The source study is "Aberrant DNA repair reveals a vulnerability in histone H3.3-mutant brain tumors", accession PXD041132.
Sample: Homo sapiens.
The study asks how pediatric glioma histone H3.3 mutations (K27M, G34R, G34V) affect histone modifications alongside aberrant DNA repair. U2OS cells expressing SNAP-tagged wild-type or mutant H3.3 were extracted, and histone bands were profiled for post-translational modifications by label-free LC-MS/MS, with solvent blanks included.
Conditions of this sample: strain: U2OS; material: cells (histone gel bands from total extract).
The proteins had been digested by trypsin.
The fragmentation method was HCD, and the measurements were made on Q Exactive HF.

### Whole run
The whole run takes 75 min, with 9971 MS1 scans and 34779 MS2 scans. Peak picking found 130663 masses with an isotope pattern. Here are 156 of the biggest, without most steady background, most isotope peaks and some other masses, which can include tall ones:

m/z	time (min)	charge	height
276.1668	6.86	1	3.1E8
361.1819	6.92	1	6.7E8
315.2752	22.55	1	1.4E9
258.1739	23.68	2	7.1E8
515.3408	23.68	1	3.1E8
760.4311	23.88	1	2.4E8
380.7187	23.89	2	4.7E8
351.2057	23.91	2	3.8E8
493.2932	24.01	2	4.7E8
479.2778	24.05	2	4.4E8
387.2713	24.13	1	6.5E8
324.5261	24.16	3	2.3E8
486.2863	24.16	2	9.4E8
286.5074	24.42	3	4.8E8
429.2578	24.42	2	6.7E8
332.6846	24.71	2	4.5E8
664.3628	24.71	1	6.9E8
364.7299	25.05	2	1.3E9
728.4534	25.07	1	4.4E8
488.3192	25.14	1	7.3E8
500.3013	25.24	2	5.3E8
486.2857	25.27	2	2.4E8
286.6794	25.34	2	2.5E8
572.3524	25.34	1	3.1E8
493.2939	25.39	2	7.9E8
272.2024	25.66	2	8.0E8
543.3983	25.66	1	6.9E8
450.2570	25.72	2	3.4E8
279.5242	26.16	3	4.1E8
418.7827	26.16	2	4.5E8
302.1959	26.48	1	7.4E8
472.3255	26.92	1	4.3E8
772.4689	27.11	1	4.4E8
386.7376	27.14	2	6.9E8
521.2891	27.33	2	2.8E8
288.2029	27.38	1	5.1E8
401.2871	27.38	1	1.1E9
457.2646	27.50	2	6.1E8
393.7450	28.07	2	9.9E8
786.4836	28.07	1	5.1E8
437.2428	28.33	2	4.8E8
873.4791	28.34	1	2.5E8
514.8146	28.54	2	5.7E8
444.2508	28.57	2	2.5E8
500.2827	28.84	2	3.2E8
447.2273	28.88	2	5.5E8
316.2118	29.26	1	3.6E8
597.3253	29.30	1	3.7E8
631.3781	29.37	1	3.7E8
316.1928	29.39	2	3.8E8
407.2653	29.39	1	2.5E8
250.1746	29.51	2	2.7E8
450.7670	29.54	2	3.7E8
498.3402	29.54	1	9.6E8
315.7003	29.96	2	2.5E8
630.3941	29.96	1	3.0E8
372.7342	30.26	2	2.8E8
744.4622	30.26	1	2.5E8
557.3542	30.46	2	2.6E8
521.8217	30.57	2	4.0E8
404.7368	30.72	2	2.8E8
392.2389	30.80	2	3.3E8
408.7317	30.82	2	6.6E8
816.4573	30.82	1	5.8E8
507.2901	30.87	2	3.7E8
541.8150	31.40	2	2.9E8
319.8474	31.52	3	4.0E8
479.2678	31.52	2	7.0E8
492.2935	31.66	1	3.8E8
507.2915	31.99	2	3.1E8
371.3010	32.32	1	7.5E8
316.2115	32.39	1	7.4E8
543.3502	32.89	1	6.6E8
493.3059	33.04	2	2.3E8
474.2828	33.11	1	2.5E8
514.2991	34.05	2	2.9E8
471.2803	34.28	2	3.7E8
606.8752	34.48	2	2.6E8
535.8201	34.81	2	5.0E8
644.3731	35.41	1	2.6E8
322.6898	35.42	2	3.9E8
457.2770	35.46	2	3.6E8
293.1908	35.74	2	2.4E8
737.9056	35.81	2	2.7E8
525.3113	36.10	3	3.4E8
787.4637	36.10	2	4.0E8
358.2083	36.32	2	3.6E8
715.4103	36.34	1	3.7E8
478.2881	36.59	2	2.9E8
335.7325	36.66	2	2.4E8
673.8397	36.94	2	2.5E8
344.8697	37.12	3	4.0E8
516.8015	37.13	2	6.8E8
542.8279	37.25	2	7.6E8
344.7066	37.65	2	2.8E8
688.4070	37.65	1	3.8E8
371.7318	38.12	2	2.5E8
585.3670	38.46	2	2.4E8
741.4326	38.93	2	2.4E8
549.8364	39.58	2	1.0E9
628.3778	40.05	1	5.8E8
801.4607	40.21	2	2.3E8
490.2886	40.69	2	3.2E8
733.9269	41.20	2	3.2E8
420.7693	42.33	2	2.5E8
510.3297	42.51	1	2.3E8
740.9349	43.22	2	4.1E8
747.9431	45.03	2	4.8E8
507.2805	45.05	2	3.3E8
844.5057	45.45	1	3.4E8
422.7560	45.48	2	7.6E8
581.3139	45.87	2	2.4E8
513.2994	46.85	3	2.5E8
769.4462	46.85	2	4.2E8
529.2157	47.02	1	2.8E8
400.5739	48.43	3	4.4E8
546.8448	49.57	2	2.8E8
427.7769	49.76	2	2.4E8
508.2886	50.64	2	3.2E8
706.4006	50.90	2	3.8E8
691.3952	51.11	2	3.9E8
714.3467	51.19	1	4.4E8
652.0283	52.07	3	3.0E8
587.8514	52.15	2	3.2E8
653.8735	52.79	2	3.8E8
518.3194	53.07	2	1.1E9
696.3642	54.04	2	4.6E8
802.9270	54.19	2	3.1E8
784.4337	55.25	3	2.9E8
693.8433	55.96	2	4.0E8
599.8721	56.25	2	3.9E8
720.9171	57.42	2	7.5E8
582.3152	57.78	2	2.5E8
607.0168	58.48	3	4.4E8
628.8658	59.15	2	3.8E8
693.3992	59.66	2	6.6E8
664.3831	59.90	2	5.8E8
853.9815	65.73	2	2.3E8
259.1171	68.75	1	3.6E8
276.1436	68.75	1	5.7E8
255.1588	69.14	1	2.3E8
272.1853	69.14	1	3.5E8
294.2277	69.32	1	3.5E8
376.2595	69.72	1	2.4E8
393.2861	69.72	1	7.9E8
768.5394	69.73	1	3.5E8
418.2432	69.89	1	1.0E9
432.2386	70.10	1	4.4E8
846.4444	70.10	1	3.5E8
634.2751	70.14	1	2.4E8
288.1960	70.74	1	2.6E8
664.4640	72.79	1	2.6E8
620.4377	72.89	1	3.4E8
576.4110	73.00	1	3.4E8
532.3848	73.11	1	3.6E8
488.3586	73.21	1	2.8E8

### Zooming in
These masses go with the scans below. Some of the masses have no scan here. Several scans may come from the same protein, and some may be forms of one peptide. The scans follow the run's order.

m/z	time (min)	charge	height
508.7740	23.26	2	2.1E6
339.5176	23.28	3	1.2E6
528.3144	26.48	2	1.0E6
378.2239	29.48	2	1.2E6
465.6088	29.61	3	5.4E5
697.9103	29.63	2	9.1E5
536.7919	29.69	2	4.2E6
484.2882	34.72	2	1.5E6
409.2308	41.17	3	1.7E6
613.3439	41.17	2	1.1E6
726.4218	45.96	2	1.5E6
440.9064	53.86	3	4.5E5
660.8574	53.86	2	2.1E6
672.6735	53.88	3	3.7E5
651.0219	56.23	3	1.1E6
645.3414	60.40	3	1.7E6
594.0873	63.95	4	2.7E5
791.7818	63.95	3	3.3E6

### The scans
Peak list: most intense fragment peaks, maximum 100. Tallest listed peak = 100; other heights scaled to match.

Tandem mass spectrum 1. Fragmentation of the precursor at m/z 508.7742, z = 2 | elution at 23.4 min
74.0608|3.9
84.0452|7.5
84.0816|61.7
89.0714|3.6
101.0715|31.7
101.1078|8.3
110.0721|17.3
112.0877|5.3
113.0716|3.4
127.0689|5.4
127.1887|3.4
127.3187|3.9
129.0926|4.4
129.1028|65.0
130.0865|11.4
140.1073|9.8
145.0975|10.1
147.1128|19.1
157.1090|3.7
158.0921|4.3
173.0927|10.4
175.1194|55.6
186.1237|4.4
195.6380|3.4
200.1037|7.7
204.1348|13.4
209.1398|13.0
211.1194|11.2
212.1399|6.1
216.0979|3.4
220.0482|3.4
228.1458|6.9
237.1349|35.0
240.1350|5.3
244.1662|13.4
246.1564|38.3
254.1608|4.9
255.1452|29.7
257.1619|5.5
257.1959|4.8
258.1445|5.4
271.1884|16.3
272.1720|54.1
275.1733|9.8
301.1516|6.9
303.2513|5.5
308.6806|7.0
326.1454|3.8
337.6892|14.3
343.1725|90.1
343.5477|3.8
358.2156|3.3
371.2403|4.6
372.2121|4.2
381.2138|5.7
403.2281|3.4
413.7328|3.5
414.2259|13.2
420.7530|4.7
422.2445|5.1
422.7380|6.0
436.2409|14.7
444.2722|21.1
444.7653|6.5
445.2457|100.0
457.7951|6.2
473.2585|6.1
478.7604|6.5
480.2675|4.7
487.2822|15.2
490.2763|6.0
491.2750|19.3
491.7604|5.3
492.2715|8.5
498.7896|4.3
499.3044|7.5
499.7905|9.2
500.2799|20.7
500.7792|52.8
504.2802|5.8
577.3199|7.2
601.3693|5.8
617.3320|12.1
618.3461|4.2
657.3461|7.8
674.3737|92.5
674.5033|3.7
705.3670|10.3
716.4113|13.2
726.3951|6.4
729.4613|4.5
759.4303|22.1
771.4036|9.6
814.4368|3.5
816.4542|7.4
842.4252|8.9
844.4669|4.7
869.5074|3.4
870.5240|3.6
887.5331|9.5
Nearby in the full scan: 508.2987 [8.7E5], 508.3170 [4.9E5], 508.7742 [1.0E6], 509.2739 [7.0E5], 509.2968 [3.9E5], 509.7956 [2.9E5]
Marked peaks:
674.3737,y6
343.1725,b3
175.1194,y1
110.0721,immonium H
337.6892,y6++
211.1194,b2-NH3
705.3670,b7
842.4252,b8
657.3461,y6-NH3
577.3199,y5
228.1458,b2
473.2585,y8++
112.0877,immonium R-NH3
480.2675,y4
158.0921,y1-NH3
326.1454,b3-NH3
157.1090,y1-H2O
814.4368,a8
ID: ARDPPPAHR (fairly high)
Likely interfering peptide: TAQVQKDAR, charge 2, m/z 508.78; its peaks: b2 173.0927, y2 246.1564, b3 301.1516, y5 617.3320, b7 771.4036, y7 844.4669

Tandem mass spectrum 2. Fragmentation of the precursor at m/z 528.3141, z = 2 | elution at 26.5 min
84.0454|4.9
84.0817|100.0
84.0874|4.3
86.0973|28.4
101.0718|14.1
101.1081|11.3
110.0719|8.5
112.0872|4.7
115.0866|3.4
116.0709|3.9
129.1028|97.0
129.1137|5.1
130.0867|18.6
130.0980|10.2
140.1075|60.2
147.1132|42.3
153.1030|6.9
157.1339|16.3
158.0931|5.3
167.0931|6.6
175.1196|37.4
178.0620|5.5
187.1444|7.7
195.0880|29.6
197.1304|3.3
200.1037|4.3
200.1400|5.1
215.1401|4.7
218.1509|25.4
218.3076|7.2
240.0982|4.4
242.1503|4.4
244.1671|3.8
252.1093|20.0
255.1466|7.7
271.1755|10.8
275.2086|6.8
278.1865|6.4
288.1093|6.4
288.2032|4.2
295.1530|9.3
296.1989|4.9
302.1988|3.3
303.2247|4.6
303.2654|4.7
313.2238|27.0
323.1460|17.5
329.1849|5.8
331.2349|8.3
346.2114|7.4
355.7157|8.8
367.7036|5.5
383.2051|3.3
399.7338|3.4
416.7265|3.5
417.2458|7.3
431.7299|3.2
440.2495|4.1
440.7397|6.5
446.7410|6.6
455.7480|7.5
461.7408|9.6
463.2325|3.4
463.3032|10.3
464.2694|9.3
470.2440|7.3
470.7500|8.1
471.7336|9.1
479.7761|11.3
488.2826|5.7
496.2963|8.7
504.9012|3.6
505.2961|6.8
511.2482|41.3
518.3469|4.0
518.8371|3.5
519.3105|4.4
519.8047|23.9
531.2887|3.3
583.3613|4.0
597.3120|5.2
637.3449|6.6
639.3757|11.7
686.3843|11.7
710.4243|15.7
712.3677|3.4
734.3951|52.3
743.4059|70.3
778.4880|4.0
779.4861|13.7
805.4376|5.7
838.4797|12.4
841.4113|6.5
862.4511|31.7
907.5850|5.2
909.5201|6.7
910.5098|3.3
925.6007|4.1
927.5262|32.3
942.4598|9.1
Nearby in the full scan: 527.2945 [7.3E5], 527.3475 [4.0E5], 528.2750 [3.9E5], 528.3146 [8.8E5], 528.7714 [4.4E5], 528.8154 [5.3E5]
Marked peaks:
84.0817,immonium K-NH3
129.1028,y1-H2O
743.4059,y8
147.1132,y1
927.5262,y9
313.2238,b2
218.1509,y2
519.8047,prec-NH3++
130.0867,y1-NH3
710.4243,b7
101.0718,immonium Q
838.4797,b8
686.3843,y7
639.3757,b6
101.1081,a1
464.2694,y9++
355.7157,b7++
455.7480,y9-NH3++
346.2114,y3
417.2458,y4
909.5201,b9
329.1849,y3-NH3
488.2826,y5
200.1400,y2-H2O
296.1989,b2-NH3
84.0454,immonium Q-NH3
519.3105,prec-H2O++
440.2495,int(K[+56.0262]GPT)
910.5098,y9-NH3
ID: KK[+56.0262]GPTAAQAK (fairly high)
Protein: Endothelial differentiation-related factor 1 (EDF1, O60869)

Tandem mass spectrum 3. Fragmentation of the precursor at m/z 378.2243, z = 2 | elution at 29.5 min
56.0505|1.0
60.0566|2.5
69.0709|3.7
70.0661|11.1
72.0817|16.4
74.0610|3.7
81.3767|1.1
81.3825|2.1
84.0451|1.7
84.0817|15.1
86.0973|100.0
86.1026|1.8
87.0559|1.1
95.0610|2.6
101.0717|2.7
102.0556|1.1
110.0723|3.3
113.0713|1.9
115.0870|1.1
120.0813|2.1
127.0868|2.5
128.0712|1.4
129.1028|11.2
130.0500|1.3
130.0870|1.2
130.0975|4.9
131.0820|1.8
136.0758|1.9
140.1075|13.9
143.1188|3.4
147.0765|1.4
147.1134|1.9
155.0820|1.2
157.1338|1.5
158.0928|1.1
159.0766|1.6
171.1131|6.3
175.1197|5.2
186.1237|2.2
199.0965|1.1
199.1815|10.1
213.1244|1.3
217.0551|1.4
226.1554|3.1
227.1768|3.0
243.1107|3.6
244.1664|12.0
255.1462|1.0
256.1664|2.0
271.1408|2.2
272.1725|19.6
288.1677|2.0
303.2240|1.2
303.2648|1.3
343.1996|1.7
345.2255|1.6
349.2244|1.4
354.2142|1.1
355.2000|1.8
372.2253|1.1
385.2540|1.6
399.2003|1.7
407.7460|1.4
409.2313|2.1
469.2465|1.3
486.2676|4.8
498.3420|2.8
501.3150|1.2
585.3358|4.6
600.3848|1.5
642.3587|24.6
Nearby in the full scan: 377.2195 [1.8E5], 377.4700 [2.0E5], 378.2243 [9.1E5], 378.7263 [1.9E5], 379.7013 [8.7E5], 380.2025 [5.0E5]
Marked peaks:
86.0973,immonium L/I
642.3587,y6
72.0817,immonium V
84.0817,immonium K-NH3
244.1664,y2
129.1028,y1-H2O
70.0661,immonium P
171.1131,b2
486.2676,y4
585.3358,y5
243.1107,int(NQ)
143.1188,a2
226.1554,y2-H2O
101.0717,immonium Q
271.1408,int(GVN)
147.1134,y1
355.2000,y3-NH3
399.2003,int(GVNQ)
84.0451,immonium Q-NH3
469.2465,y4-NH3
130.0870,y1-NH3
87.0559,immonium N
354.2142,y3-H2O
372.2253,y3
ID: IGVNQPK (high)
Protein: T-complex protein 1 subunit beta (CCT2, P78371)

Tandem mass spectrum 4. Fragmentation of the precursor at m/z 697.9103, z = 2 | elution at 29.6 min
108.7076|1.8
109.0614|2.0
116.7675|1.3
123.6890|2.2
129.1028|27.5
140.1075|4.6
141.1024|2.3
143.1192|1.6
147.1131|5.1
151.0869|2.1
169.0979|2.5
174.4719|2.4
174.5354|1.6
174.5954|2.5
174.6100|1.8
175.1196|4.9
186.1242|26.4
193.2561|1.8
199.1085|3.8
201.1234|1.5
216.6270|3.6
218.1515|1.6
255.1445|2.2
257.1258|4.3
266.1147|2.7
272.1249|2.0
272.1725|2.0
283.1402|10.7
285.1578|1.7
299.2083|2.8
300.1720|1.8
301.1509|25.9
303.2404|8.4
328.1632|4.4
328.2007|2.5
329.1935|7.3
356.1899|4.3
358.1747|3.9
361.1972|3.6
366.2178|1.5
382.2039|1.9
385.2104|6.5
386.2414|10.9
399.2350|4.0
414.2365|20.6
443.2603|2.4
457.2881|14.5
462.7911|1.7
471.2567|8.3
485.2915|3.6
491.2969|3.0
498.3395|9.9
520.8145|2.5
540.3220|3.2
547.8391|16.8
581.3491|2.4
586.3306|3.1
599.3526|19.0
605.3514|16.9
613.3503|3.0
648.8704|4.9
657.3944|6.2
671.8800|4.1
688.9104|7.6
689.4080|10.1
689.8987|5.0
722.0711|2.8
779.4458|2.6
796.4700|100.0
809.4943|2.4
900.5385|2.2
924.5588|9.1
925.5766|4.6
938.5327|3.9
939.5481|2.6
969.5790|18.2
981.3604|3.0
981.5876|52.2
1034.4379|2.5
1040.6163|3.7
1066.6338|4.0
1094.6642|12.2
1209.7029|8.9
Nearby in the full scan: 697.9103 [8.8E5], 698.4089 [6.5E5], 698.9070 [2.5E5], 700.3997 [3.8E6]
Marked peaks:
796.4700,y7
981.5876,y9
186.1242,b2
301.1509,b3
414.2365,b4
599.3526,b6
605.3514,y11++
547.8391,y10++
457.2881,y4
1094.6642,y10
386.2414,a4
283.1402,b3-H2O
689.4080,prec-H2O++ iso1
924.5588,y8
1209.7029,y11
471.2567,b5
688.9104,prec-H2O++
329.1935,y3
175.1196,y1
1066.6338,b10
938.5327,b9
586.3306,y5
491.2969,y9++
299.2083,int(IGK)
779.4458,y7-NH3
169.0979,b2-NH3
581.3491,b6-H2O
809.4943,b8
443.2603,a5
255.1445,y2-NH3
272.1725,y2
462.7911,y8++
ID: GKDIGKPIEKGPR (high)
Protein: Endothelial differentiation-related factor 1 (EDF1, O60869)

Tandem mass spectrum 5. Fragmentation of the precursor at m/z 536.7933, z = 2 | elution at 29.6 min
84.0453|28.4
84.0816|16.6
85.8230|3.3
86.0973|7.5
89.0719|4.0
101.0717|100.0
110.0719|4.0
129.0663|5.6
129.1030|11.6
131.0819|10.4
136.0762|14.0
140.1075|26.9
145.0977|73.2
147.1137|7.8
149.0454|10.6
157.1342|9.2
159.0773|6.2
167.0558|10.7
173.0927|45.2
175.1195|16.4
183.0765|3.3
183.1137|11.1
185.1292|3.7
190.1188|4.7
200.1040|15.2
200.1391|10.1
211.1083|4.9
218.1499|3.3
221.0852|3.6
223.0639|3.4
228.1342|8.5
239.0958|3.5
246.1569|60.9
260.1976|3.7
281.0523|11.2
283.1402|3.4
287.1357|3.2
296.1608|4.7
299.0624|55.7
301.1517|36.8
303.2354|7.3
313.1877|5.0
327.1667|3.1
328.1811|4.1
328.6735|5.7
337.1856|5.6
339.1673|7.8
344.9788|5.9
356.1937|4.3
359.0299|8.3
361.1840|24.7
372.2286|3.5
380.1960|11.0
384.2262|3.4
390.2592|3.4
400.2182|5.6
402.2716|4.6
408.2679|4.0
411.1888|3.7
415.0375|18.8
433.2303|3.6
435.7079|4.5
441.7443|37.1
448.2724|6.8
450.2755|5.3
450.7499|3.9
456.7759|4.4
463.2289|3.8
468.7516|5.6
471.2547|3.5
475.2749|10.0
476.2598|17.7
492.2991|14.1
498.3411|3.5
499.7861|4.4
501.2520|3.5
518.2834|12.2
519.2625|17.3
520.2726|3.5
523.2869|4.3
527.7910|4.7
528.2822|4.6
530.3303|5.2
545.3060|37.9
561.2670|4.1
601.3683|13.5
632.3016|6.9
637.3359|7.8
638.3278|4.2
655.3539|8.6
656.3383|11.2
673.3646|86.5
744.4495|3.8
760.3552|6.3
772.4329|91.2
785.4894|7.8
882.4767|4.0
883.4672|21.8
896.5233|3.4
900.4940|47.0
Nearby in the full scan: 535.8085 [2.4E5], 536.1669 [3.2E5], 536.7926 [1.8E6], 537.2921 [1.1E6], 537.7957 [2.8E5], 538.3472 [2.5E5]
Marked peaks:
101.0717,immonium Q
772.4329,y6
673.3646,y5
145.0977,a2
246.1569,y2
900.4940,y7
173.0927,b2
545.3060,y4
441.7443,y7-H2O++
301.1517,b3
84.0453,immonium Q-NH3
361.1840,y3
883.4672,y7-NH3
175.1195,y1
200.1040,int(AQ)
656.3383,y5-NH3
200.1391,int(QV-CO)
655.3539,y5-H2O
228.1342,int(QV)
328.6735,y5-NH3++
337.1856,y5++
400.2182,b4
313.1877,int(QK[+56.0262])
527.7910,prec-H2O++
528.2822,b5
356.1937,int(QVQ)
328.1811,y5-H2O++
882.4767,y7-H2O
450.7499,y7++
283.1402,b3-H2O
ID: TAQVQK[+56.0262]DAR (fairly high)
Protein: Flotillin-1 (FLOT1, O75955)

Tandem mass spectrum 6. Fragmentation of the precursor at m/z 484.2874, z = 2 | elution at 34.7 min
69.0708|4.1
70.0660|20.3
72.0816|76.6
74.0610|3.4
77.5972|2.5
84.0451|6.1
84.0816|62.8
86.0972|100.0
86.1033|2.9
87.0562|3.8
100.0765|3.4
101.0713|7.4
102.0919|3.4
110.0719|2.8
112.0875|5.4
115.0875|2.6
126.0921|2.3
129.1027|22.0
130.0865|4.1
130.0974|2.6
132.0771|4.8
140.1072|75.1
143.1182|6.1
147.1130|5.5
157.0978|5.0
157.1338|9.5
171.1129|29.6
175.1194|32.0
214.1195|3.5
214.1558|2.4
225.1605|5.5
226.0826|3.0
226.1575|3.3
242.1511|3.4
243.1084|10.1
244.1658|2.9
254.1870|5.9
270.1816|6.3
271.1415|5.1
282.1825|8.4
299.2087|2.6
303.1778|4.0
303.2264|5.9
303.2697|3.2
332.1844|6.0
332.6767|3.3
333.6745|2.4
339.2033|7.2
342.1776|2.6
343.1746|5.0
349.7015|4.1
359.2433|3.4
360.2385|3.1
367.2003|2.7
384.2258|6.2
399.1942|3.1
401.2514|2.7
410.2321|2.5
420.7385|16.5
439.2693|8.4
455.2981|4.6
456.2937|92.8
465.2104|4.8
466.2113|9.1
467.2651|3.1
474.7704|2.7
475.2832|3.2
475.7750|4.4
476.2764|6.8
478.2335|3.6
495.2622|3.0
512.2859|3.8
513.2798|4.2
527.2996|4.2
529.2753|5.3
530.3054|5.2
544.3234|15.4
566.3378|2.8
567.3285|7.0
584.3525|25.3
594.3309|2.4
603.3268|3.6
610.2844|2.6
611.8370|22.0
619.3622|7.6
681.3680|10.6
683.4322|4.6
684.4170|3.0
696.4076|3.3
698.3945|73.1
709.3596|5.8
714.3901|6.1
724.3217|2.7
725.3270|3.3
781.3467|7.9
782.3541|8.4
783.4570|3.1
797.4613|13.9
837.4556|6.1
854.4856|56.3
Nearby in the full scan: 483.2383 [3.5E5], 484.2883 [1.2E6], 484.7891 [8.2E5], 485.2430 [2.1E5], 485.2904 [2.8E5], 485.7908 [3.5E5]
Against scan 3, the neutral mass is about 212.13 Da heavier. Shared peaks include scan 3's b2. Moved by the same mass: scan 3's y1 to 359.2433 (y2 here), y2 to 456.2937 (y3 here), y3 to 584.3525 (y4 here), y4 to 698.3945 (y5 here), y5 to 797.4613 (y6 here).
Marked peaks:
86.0972,immonium L/I
456.2937,y3
72.0816,immonium V
698.3945,y5
854.4856,y7
175.1194,y1
171.1129,b2
584.3525,y4
129.1027,int(GV-CO)
70.0660,immonium P
797.4613,y6
681.3680,y5-NH3
243.1084,int(NQ)
282.1825,int(PK[+56.0262])
439.2693,y3-NH3
101.0713,immonium Q
567.3285,y4-NH3
270.1816,b3
384.2258,b4
143.1182,a2
84.0451,immonium Q-NH3
837.4556,y7-NH3
254.1870,int(PK[+56.0262]-CO)
112.0875,immonium R-NH3
271.1415,int(GVN)
157.0978,int(GV)
475.7750,prec-NH3++
349.7015,y5++
87.0562,immonium N
512.2859,b5
214.1195,int(VN)
359.2433,y2
475.2832,prec-H2O++
495.2622,b5-NH3
566.3378,y4-H2O
367.2003,b4-NH3
342.1776,int(VNQ)
ID: IGVNQPK[+56.0262]R (fairly high)
Protein: T-complex protein 1 subunit beta (CCT2, P78371)

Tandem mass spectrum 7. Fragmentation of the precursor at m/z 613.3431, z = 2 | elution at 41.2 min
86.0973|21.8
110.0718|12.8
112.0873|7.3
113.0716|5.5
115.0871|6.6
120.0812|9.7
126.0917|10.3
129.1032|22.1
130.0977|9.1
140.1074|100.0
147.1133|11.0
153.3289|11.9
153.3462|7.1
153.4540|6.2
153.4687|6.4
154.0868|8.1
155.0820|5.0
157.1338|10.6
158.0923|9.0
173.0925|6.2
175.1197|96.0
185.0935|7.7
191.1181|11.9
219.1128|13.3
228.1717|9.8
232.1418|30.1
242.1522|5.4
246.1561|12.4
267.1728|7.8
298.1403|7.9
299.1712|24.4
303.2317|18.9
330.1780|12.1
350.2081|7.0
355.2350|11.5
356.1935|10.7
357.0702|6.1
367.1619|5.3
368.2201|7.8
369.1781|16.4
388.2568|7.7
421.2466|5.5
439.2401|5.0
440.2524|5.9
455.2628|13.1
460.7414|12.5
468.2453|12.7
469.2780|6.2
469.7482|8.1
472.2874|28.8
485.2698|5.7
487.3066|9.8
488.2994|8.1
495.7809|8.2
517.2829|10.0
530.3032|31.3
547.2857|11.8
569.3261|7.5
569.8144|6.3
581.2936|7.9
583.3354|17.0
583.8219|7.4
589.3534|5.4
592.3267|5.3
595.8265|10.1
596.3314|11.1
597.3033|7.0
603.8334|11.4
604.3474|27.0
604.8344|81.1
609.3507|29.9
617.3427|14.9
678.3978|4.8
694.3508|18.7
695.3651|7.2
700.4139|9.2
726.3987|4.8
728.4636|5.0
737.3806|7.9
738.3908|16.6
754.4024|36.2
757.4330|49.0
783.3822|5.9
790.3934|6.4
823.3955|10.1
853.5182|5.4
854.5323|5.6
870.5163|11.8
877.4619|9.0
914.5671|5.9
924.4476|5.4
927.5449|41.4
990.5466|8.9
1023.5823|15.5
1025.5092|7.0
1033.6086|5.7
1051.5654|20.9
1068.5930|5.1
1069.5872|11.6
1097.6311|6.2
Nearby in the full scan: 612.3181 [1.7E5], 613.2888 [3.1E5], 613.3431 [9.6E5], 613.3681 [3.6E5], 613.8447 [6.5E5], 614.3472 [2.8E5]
Marked peaks:
175.1197,y1
604.8344,prec-NH3++
754.4024,b6
609.3507,y5
472.2874,y4
604.3474,prec-H2O++
86.0973,immonium L/I
1051.5654,b9
738.3908,y6
1023.5823,a9
617.3427,b5
219.1128,b2
455.2628,y4-NH3
110.0718,immonium H
460.7414,b8-H2O++
191.1181,a2
517.2829,b9-H2O++
120.0812,immonium F
877.4619,y7-NH3
158.0923,y1-NH3
990.5466,y8-NH3
495.7809,y8-NH3++
488.2994,b4
469.7482,b8++
737.3806,b6-NH3
112.0873,immonium R-NH3
592.3267,y5-NH3
439.2401,y7-NH3++
ID: AFLREHPSLR (high)
Protein: Surfeit locus protein 2 (SURF2, Q15527)

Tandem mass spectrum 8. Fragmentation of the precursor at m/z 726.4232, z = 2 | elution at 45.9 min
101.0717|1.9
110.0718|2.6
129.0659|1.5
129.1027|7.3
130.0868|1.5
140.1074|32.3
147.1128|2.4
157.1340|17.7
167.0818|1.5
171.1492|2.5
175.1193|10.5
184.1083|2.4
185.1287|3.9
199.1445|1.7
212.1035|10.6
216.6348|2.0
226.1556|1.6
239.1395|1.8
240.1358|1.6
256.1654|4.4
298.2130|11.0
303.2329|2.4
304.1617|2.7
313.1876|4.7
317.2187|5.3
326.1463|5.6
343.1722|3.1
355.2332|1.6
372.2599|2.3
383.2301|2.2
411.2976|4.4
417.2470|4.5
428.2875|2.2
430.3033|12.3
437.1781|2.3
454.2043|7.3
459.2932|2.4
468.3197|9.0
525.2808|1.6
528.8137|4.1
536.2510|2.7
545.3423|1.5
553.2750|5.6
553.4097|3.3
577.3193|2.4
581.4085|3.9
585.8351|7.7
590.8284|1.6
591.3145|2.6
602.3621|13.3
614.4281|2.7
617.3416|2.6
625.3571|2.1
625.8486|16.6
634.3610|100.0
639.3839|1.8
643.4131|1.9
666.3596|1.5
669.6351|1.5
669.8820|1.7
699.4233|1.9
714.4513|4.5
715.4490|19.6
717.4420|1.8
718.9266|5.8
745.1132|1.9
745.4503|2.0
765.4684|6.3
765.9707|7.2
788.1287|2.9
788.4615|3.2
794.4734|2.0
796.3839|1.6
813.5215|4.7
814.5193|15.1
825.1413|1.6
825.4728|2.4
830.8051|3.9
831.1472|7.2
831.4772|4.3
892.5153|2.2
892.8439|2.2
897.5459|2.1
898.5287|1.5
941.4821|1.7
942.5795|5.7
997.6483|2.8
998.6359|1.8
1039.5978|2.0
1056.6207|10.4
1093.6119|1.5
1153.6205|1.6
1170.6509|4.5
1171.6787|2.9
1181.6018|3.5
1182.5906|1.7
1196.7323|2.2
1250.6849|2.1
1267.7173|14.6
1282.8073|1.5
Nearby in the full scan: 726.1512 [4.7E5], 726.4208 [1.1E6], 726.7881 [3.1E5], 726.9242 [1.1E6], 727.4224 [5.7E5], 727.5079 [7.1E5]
Marked peaks:
634.3610,y11++
715.4490,y6
157.1340,a2
625.8486,y11-NH3++
814.5193,y7
1267.7173,y11
602.3621,y5
212.1035,int(PN)
175.1193,y1
1056.6207,y9
585.8351,y10++
454.2043,int(PNNQ)
942.5795,y8
553.2750,int(PNNQV)
326.1463,int(PNN)
417.2470,y3
528.8137,y9++
185.1287,b2
304.1617,y2
184.1083,int(PN-CO)
577.3193,y10-NH3++
1250.6849,y11-NH3
625.3571,y11-H2O++
1039.5978,y9-NH3
101.0717,immonium Q
666.3596,int(PNNQVL)
545.3423,y4
ID: AIPNNQVLGKIER (high)
Protein: Endothelial differentiation-related factor 1 (EDF1, O60869)

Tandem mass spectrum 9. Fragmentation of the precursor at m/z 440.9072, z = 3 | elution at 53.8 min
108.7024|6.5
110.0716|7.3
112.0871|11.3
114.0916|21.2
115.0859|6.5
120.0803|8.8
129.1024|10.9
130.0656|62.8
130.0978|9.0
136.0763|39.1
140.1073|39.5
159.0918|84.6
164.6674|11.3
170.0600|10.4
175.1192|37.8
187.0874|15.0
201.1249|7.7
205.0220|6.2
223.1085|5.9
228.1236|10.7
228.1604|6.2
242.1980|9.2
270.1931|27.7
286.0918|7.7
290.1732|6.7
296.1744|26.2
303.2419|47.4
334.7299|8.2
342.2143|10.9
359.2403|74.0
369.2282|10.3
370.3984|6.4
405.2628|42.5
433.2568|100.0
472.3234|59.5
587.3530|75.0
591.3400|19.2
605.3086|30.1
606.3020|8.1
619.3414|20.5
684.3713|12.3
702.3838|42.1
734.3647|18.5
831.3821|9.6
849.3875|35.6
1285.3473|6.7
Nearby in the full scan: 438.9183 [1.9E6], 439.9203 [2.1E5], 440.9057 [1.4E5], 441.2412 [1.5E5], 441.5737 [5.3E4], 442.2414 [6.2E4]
Marked peaks:
433.2568,b3
159.0918,immonium W
587.3530,y4
359.2403,y2
472.3234,y3
405.2628,a3
702.3838,y5
136.0763,immonium Y
175.1192,y1
849.3875,b6
270.1931,b2
619.3414,b4
591.3400,a4
734.3647,b5
684.3713,y5-H2O
112.0871,immonium R-NH3
342.2143,y2-NH3
831.3821,b6-H2O
242.1980,a2
ID: RLYWDDLK[+56.0262]R (fairly high)
Protein: Transferrin receptor protein 1 (TFRC, P02786)

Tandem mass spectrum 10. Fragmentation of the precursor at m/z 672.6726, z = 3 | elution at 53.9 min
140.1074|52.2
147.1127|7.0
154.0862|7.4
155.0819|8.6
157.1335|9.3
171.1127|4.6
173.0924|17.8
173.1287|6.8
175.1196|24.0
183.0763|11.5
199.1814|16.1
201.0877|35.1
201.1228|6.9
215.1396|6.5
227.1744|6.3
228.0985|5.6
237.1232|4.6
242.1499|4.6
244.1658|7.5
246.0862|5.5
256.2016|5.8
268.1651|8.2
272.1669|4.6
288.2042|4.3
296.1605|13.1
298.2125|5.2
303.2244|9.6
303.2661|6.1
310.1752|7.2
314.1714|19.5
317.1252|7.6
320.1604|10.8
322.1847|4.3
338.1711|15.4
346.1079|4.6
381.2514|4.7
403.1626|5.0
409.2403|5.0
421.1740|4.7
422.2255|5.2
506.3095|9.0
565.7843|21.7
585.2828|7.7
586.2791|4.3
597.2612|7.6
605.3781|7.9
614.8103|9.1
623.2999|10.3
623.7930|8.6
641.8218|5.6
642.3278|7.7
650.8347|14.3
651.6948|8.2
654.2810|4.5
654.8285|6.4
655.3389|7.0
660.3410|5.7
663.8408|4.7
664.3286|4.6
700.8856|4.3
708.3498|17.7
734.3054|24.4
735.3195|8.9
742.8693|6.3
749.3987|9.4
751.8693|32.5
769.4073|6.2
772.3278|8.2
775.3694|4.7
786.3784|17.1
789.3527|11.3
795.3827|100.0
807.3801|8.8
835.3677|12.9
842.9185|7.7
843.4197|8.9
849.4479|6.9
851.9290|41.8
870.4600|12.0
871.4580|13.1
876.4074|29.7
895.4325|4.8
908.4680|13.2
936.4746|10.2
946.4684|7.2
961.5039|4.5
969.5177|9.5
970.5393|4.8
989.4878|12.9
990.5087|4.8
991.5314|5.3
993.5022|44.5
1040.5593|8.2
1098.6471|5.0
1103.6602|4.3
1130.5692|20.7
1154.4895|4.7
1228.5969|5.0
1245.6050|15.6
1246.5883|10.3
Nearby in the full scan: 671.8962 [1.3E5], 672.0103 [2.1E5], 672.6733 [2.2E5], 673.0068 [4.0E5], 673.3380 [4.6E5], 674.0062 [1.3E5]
Marked peaks:
795.3827,y14++
993.5022,y8
851.9290,y15++
201.0877,b2
751.8693,y13++
175.1196,y1
565.7843,y9++
1130.5692,y9
314.1714,b3
173.0924,a2
708.3498,y12++
786.3784,y14-H2O++
199.1814,int(LL-CO)
908.4680,y16++
296.1605,b3-H2O
183.0763,b2-H2O
623.2999,y10++
936.4746,y7
506.3095,y3
843.4197,y15-NH3++
605.3781,y4
842.9185,y15-H2O++
201.1228,int(LS)
849.4479,y6
173.1287,int(LS-CO)
227.1744,int(LL)
742.8693,y13-H2O++
298.2125,int(ALL)
171.1127,int(AV)
322.1847,y2
ID: EALLSSAVDHGSDEVK[+56.0262]FR (fairly high)
Protein: T-complex protein 1 subunit beta (CCT2, P78371)

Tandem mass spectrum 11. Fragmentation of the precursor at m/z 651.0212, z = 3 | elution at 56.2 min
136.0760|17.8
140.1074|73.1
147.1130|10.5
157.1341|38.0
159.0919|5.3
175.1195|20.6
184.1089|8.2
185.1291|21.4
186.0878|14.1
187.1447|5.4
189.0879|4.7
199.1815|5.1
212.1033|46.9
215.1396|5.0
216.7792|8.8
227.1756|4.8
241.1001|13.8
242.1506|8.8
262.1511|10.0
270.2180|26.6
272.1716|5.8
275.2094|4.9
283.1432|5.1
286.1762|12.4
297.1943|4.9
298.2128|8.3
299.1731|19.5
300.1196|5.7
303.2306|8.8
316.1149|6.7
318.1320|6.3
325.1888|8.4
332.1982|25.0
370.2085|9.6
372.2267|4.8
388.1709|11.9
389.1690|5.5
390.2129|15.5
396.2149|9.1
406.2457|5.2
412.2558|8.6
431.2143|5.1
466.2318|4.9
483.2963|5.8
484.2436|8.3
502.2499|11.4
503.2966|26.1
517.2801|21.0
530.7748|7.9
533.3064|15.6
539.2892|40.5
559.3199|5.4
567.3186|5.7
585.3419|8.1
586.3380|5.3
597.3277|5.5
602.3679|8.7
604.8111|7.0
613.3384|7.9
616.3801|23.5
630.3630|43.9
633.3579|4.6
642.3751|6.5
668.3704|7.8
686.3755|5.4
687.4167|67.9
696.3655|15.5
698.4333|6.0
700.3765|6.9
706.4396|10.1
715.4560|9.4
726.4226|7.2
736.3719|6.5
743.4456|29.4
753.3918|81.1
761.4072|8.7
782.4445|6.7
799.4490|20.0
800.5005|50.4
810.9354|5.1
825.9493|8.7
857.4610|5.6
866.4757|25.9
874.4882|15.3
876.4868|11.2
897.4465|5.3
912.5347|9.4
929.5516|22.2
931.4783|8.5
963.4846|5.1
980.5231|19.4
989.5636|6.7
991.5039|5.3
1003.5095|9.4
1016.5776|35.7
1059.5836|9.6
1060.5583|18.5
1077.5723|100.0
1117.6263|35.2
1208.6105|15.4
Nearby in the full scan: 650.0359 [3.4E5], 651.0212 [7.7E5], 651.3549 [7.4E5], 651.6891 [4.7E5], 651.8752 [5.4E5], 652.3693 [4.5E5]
Marked peaks:
1077.5723,y10
753.3918,y7
630.3630,b5
539.2892,y10++
743.4456,b6
866.4757,y8
332.1982,b2
517.2801,b4
299.1731,int(GQI)
980.5231,y9
136.0760,immonium Y
533.3064,y5
696.3655,y6
1208.6105,y11
874.4882,b7
147.1130,y1
370.2085,int(K[+56.0262]GQ)
715.4560,a6
602.3679,a5
412.2558,int(GQIL)
325.1888,int(PNI)
530.7748,y10-NH3++
613.3384,b5-NH3
726.4226,b6-NH3
604.8111,y11++
736.3719,y7-NH3
483.2963,int(K[+56.0262]GQI)
857.4610,b7-NH3
963.4846,y9-NH3
275.2094,y2
372.2267,b6++
ID: FK[+56.0262]GQILMPNIGYGSNKK (medium)
Protein: Large ribosomal subunit protein eL32 (RPL32, P62910), if the peptide is right

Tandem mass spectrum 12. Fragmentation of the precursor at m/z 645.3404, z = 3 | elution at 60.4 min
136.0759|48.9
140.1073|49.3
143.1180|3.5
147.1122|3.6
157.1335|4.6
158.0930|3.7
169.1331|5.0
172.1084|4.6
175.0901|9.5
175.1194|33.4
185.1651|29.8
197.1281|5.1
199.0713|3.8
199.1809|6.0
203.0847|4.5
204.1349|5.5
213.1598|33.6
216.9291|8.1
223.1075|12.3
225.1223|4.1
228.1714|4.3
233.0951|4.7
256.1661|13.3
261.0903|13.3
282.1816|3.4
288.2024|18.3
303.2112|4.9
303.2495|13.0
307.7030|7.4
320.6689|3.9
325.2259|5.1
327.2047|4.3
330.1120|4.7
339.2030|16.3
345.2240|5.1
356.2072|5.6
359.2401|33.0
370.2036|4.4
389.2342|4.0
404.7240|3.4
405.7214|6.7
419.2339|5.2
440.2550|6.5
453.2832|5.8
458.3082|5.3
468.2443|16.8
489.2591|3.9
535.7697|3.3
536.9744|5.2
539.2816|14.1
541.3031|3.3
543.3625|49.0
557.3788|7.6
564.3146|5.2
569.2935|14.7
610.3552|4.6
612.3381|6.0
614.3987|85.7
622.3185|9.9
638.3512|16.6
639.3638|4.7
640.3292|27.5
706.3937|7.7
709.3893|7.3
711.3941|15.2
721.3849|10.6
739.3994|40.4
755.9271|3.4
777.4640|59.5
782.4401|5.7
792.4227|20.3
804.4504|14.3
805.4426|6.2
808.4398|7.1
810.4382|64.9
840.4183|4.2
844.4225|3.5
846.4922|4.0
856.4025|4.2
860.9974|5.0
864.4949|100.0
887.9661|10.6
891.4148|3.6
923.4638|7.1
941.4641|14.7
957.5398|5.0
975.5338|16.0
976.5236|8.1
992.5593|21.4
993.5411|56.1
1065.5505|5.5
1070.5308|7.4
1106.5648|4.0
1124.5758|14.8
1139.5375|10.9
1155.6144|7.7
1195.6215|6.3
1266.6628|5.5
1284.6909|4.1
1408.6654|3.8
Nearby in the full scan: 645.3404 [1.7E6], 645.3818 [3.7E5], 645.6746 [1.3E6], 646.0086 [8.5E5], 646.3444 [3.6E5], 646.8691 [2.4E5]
Marked peaks:
864.4949,y7
614.3987,y5
810.4382,b8
777.4640,y6
993.5411,y8
543.3625,y4
136.0759,immonium Y
739.3994,b7
175.1194,y1
359.2401,y3
640.3292,b6
792.4227,b8-H2O
288.2024,y2
468.2443,int(PGK[+56.0262]E)
638.3512,int(PGK[+56.0262]EAV)
339.2030,int(PGK[+56.0262])
975.5338,y8-H2O
1124.5758,y9
569.2935,b5
539.2816,int(PGK[+56.0262]EA)
261.0903,int(ME)
256.1661,int(AK[+56.0262])
1139.5375,b11-H2O
721.3849,b7-H2O
622.3185,b6-H2O
175.0901,int(AM-CO)
1070.5308,b10
307.7030,y5++
923.4638,b9-H2O
405.7214,b8++
440.2550,b4
1195.6215,y10
612.3381,a6
782.4401,a8
233.0951,int(ME-CO)
203.0847,int(AM)
370.2036,b7++
228.1714,int(AK[+56.0262]-CO)
327.2047,int(AK[+56.0262]A)
389.2342,y6++
846.4922,y7-H2O
1106.5648,y9-H2O
320.6689,b6++
158.0930,y1-NH3
535.7697,b10++
ID: TPGK[+56.0262]EAVAMESYAK[+56.0262]ALR (low)
Protein: T-complex protein 1 subunit beta (CCT2, P78371), if the peptide is right

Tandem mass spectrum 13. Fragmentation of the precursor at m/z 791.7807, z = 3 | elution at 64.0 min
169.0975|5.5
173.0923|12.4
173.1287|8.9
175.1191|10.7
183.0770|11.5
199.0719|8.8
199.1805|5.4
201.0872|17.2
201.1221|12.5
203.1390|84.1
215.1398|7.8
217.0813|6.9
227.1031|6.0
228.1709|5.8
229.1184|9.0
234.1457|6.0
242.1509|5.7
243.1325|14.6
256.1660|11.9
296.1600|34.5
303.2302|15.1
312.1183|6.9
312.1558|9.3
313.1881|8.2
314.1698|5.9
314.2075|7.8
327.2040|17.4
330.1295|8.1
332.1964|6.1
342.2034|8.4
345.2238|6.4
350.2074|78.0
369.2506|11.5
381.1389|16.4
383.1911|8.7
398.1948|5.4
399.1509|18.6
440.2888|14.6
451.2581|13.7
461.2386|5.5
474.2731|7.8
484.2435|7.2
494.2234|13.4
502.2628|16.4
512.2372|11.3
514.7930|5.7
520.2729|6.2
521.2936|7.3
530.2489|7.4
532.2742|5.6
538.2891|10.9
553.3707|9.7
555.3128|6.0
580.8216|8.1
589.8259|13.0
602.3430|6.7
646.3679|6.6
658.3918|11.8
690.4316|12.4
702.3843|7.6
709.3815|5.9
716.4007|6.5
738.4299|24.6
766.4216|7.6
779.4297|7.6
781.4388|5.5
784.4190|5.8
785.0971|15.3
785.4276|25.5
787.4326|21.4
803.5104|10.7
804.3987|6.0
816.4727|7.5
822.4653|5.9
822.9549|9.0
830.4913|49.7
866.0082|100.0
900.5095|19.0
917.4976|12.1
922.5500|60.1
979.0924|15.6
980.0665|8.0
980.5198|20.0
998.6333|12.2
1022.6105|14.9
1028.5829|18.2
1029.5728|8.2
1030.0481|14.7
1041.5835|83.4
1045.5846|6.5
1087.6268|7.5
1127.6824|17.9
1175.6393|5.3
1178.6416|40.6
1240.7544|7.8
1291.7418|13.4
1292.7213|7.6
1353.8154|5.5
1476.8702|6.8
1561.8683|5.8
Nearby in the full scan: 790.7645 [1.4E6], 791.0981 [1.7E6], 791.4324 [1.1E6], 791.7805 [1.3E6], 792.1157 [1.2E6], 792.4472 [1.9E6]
Marked peaks:
866.0082,y14++
1041.5835,y9
922.5500,y15++
830.4913,y13++
1178.6416,y10
738.4299,y12++
399.1509,b4-H2O
201.0872,b2
979.0924,y16++
1022.6105,y17++
440.2888,int(AK[+56.0262]K[+56.0262])
1291.7418,y11
589.8259,y10++
173.0923,a2
183.0770,b2-H2O
369.2506,int(IAK[+56.0262])
512.2372,b5-H2O
175.1191,y1
553.3707,int(IAK[+56.0262]K[+56.0262])
330.1295,b3
580.8216,y10-H2O++
314.2075,int(SLI)
779.4297,b13++
816.4727,y7
530.2489,b5
521.2936,y9++
312.1183,b3-H2O
602.3430,y5
646.3679,y11++
242.1509,int(IAG)
ID: EAESLIAK[+56.0262]K[+56.0262]IHPQTIIAGWR (fairly high)
Protein: T-complex protein 1 subunit beta (CCT2, P78371)

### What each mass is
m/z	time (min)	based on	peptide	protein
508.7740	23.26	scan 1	ARDPPPAHR	-
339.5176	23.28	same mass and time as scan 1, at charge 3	ARDPPPAHR	-
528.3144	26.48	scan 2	KK[+56.0262]GPTAAQAK	EDF1
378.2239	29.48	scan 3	IGVNQPK	CCT2
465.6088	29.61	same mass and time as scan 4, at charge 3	GKDIGKPIEKGPR	EDF1
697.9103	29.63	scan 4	GKDIGKPIEKGPR	EDF1
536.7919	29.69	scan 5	TAQVQK[+56.0262]DAR	FLOT1
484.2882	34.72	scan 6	IGVNQPK[+56.0262]R	CCT2
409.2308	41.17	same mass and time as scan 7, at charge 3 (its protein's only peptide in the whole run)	AFLREHPSLR	SURF2 (rests on one peptide)
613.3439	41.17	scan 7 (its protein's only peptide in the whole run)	AFLREHPSLR	SURF2 (rests on one peptide)
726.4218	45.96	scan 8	AIPNNQVLGKIER	EDF1
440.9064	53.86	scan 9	RLYWDDLK[+56.0262]R	TFRC
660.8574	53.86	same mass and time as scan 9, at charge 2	RLYWDDLK[+56.0262]R	TFRC
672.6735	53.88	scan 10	EALLSSAVDHGSDEVK[+56.0262]FR	CCT2
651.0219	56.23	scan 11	FK[+56.0262]GQILMPNIGYGSNKK (uncertain)	RPL32, if the peptide is right
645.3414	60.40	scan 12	TPGK[+56.0262]EAVAMESYAK[+56.0262]ALR (only a guess)	CCT2, if the peptide is right
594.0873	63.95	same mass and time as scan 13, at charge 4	EAESLIAK[+56.0262]K[+56.0262]IHPQTIIAGWR	CCT2
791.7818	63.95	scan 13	EAESLIAK[+56.0262]K[+56.0262]IHPQTIIAGWR	CCT2

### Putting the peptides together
- Scans 2, 4 and 8: 3 peptides of Endothelial differentiation-related factor 1 (EDF1, O60869). These scans cover residues 14-23, 114-126 and 134-146 of its 148 residues.
- Scans 3, 6, 10 and 13: 4 peptides of T-complex protein 1 subunit beta (CCT2, P78371). These scans cover residues 112-131, 139-156 and 224-231 of its 535 residues. Scan 12 may belong here too.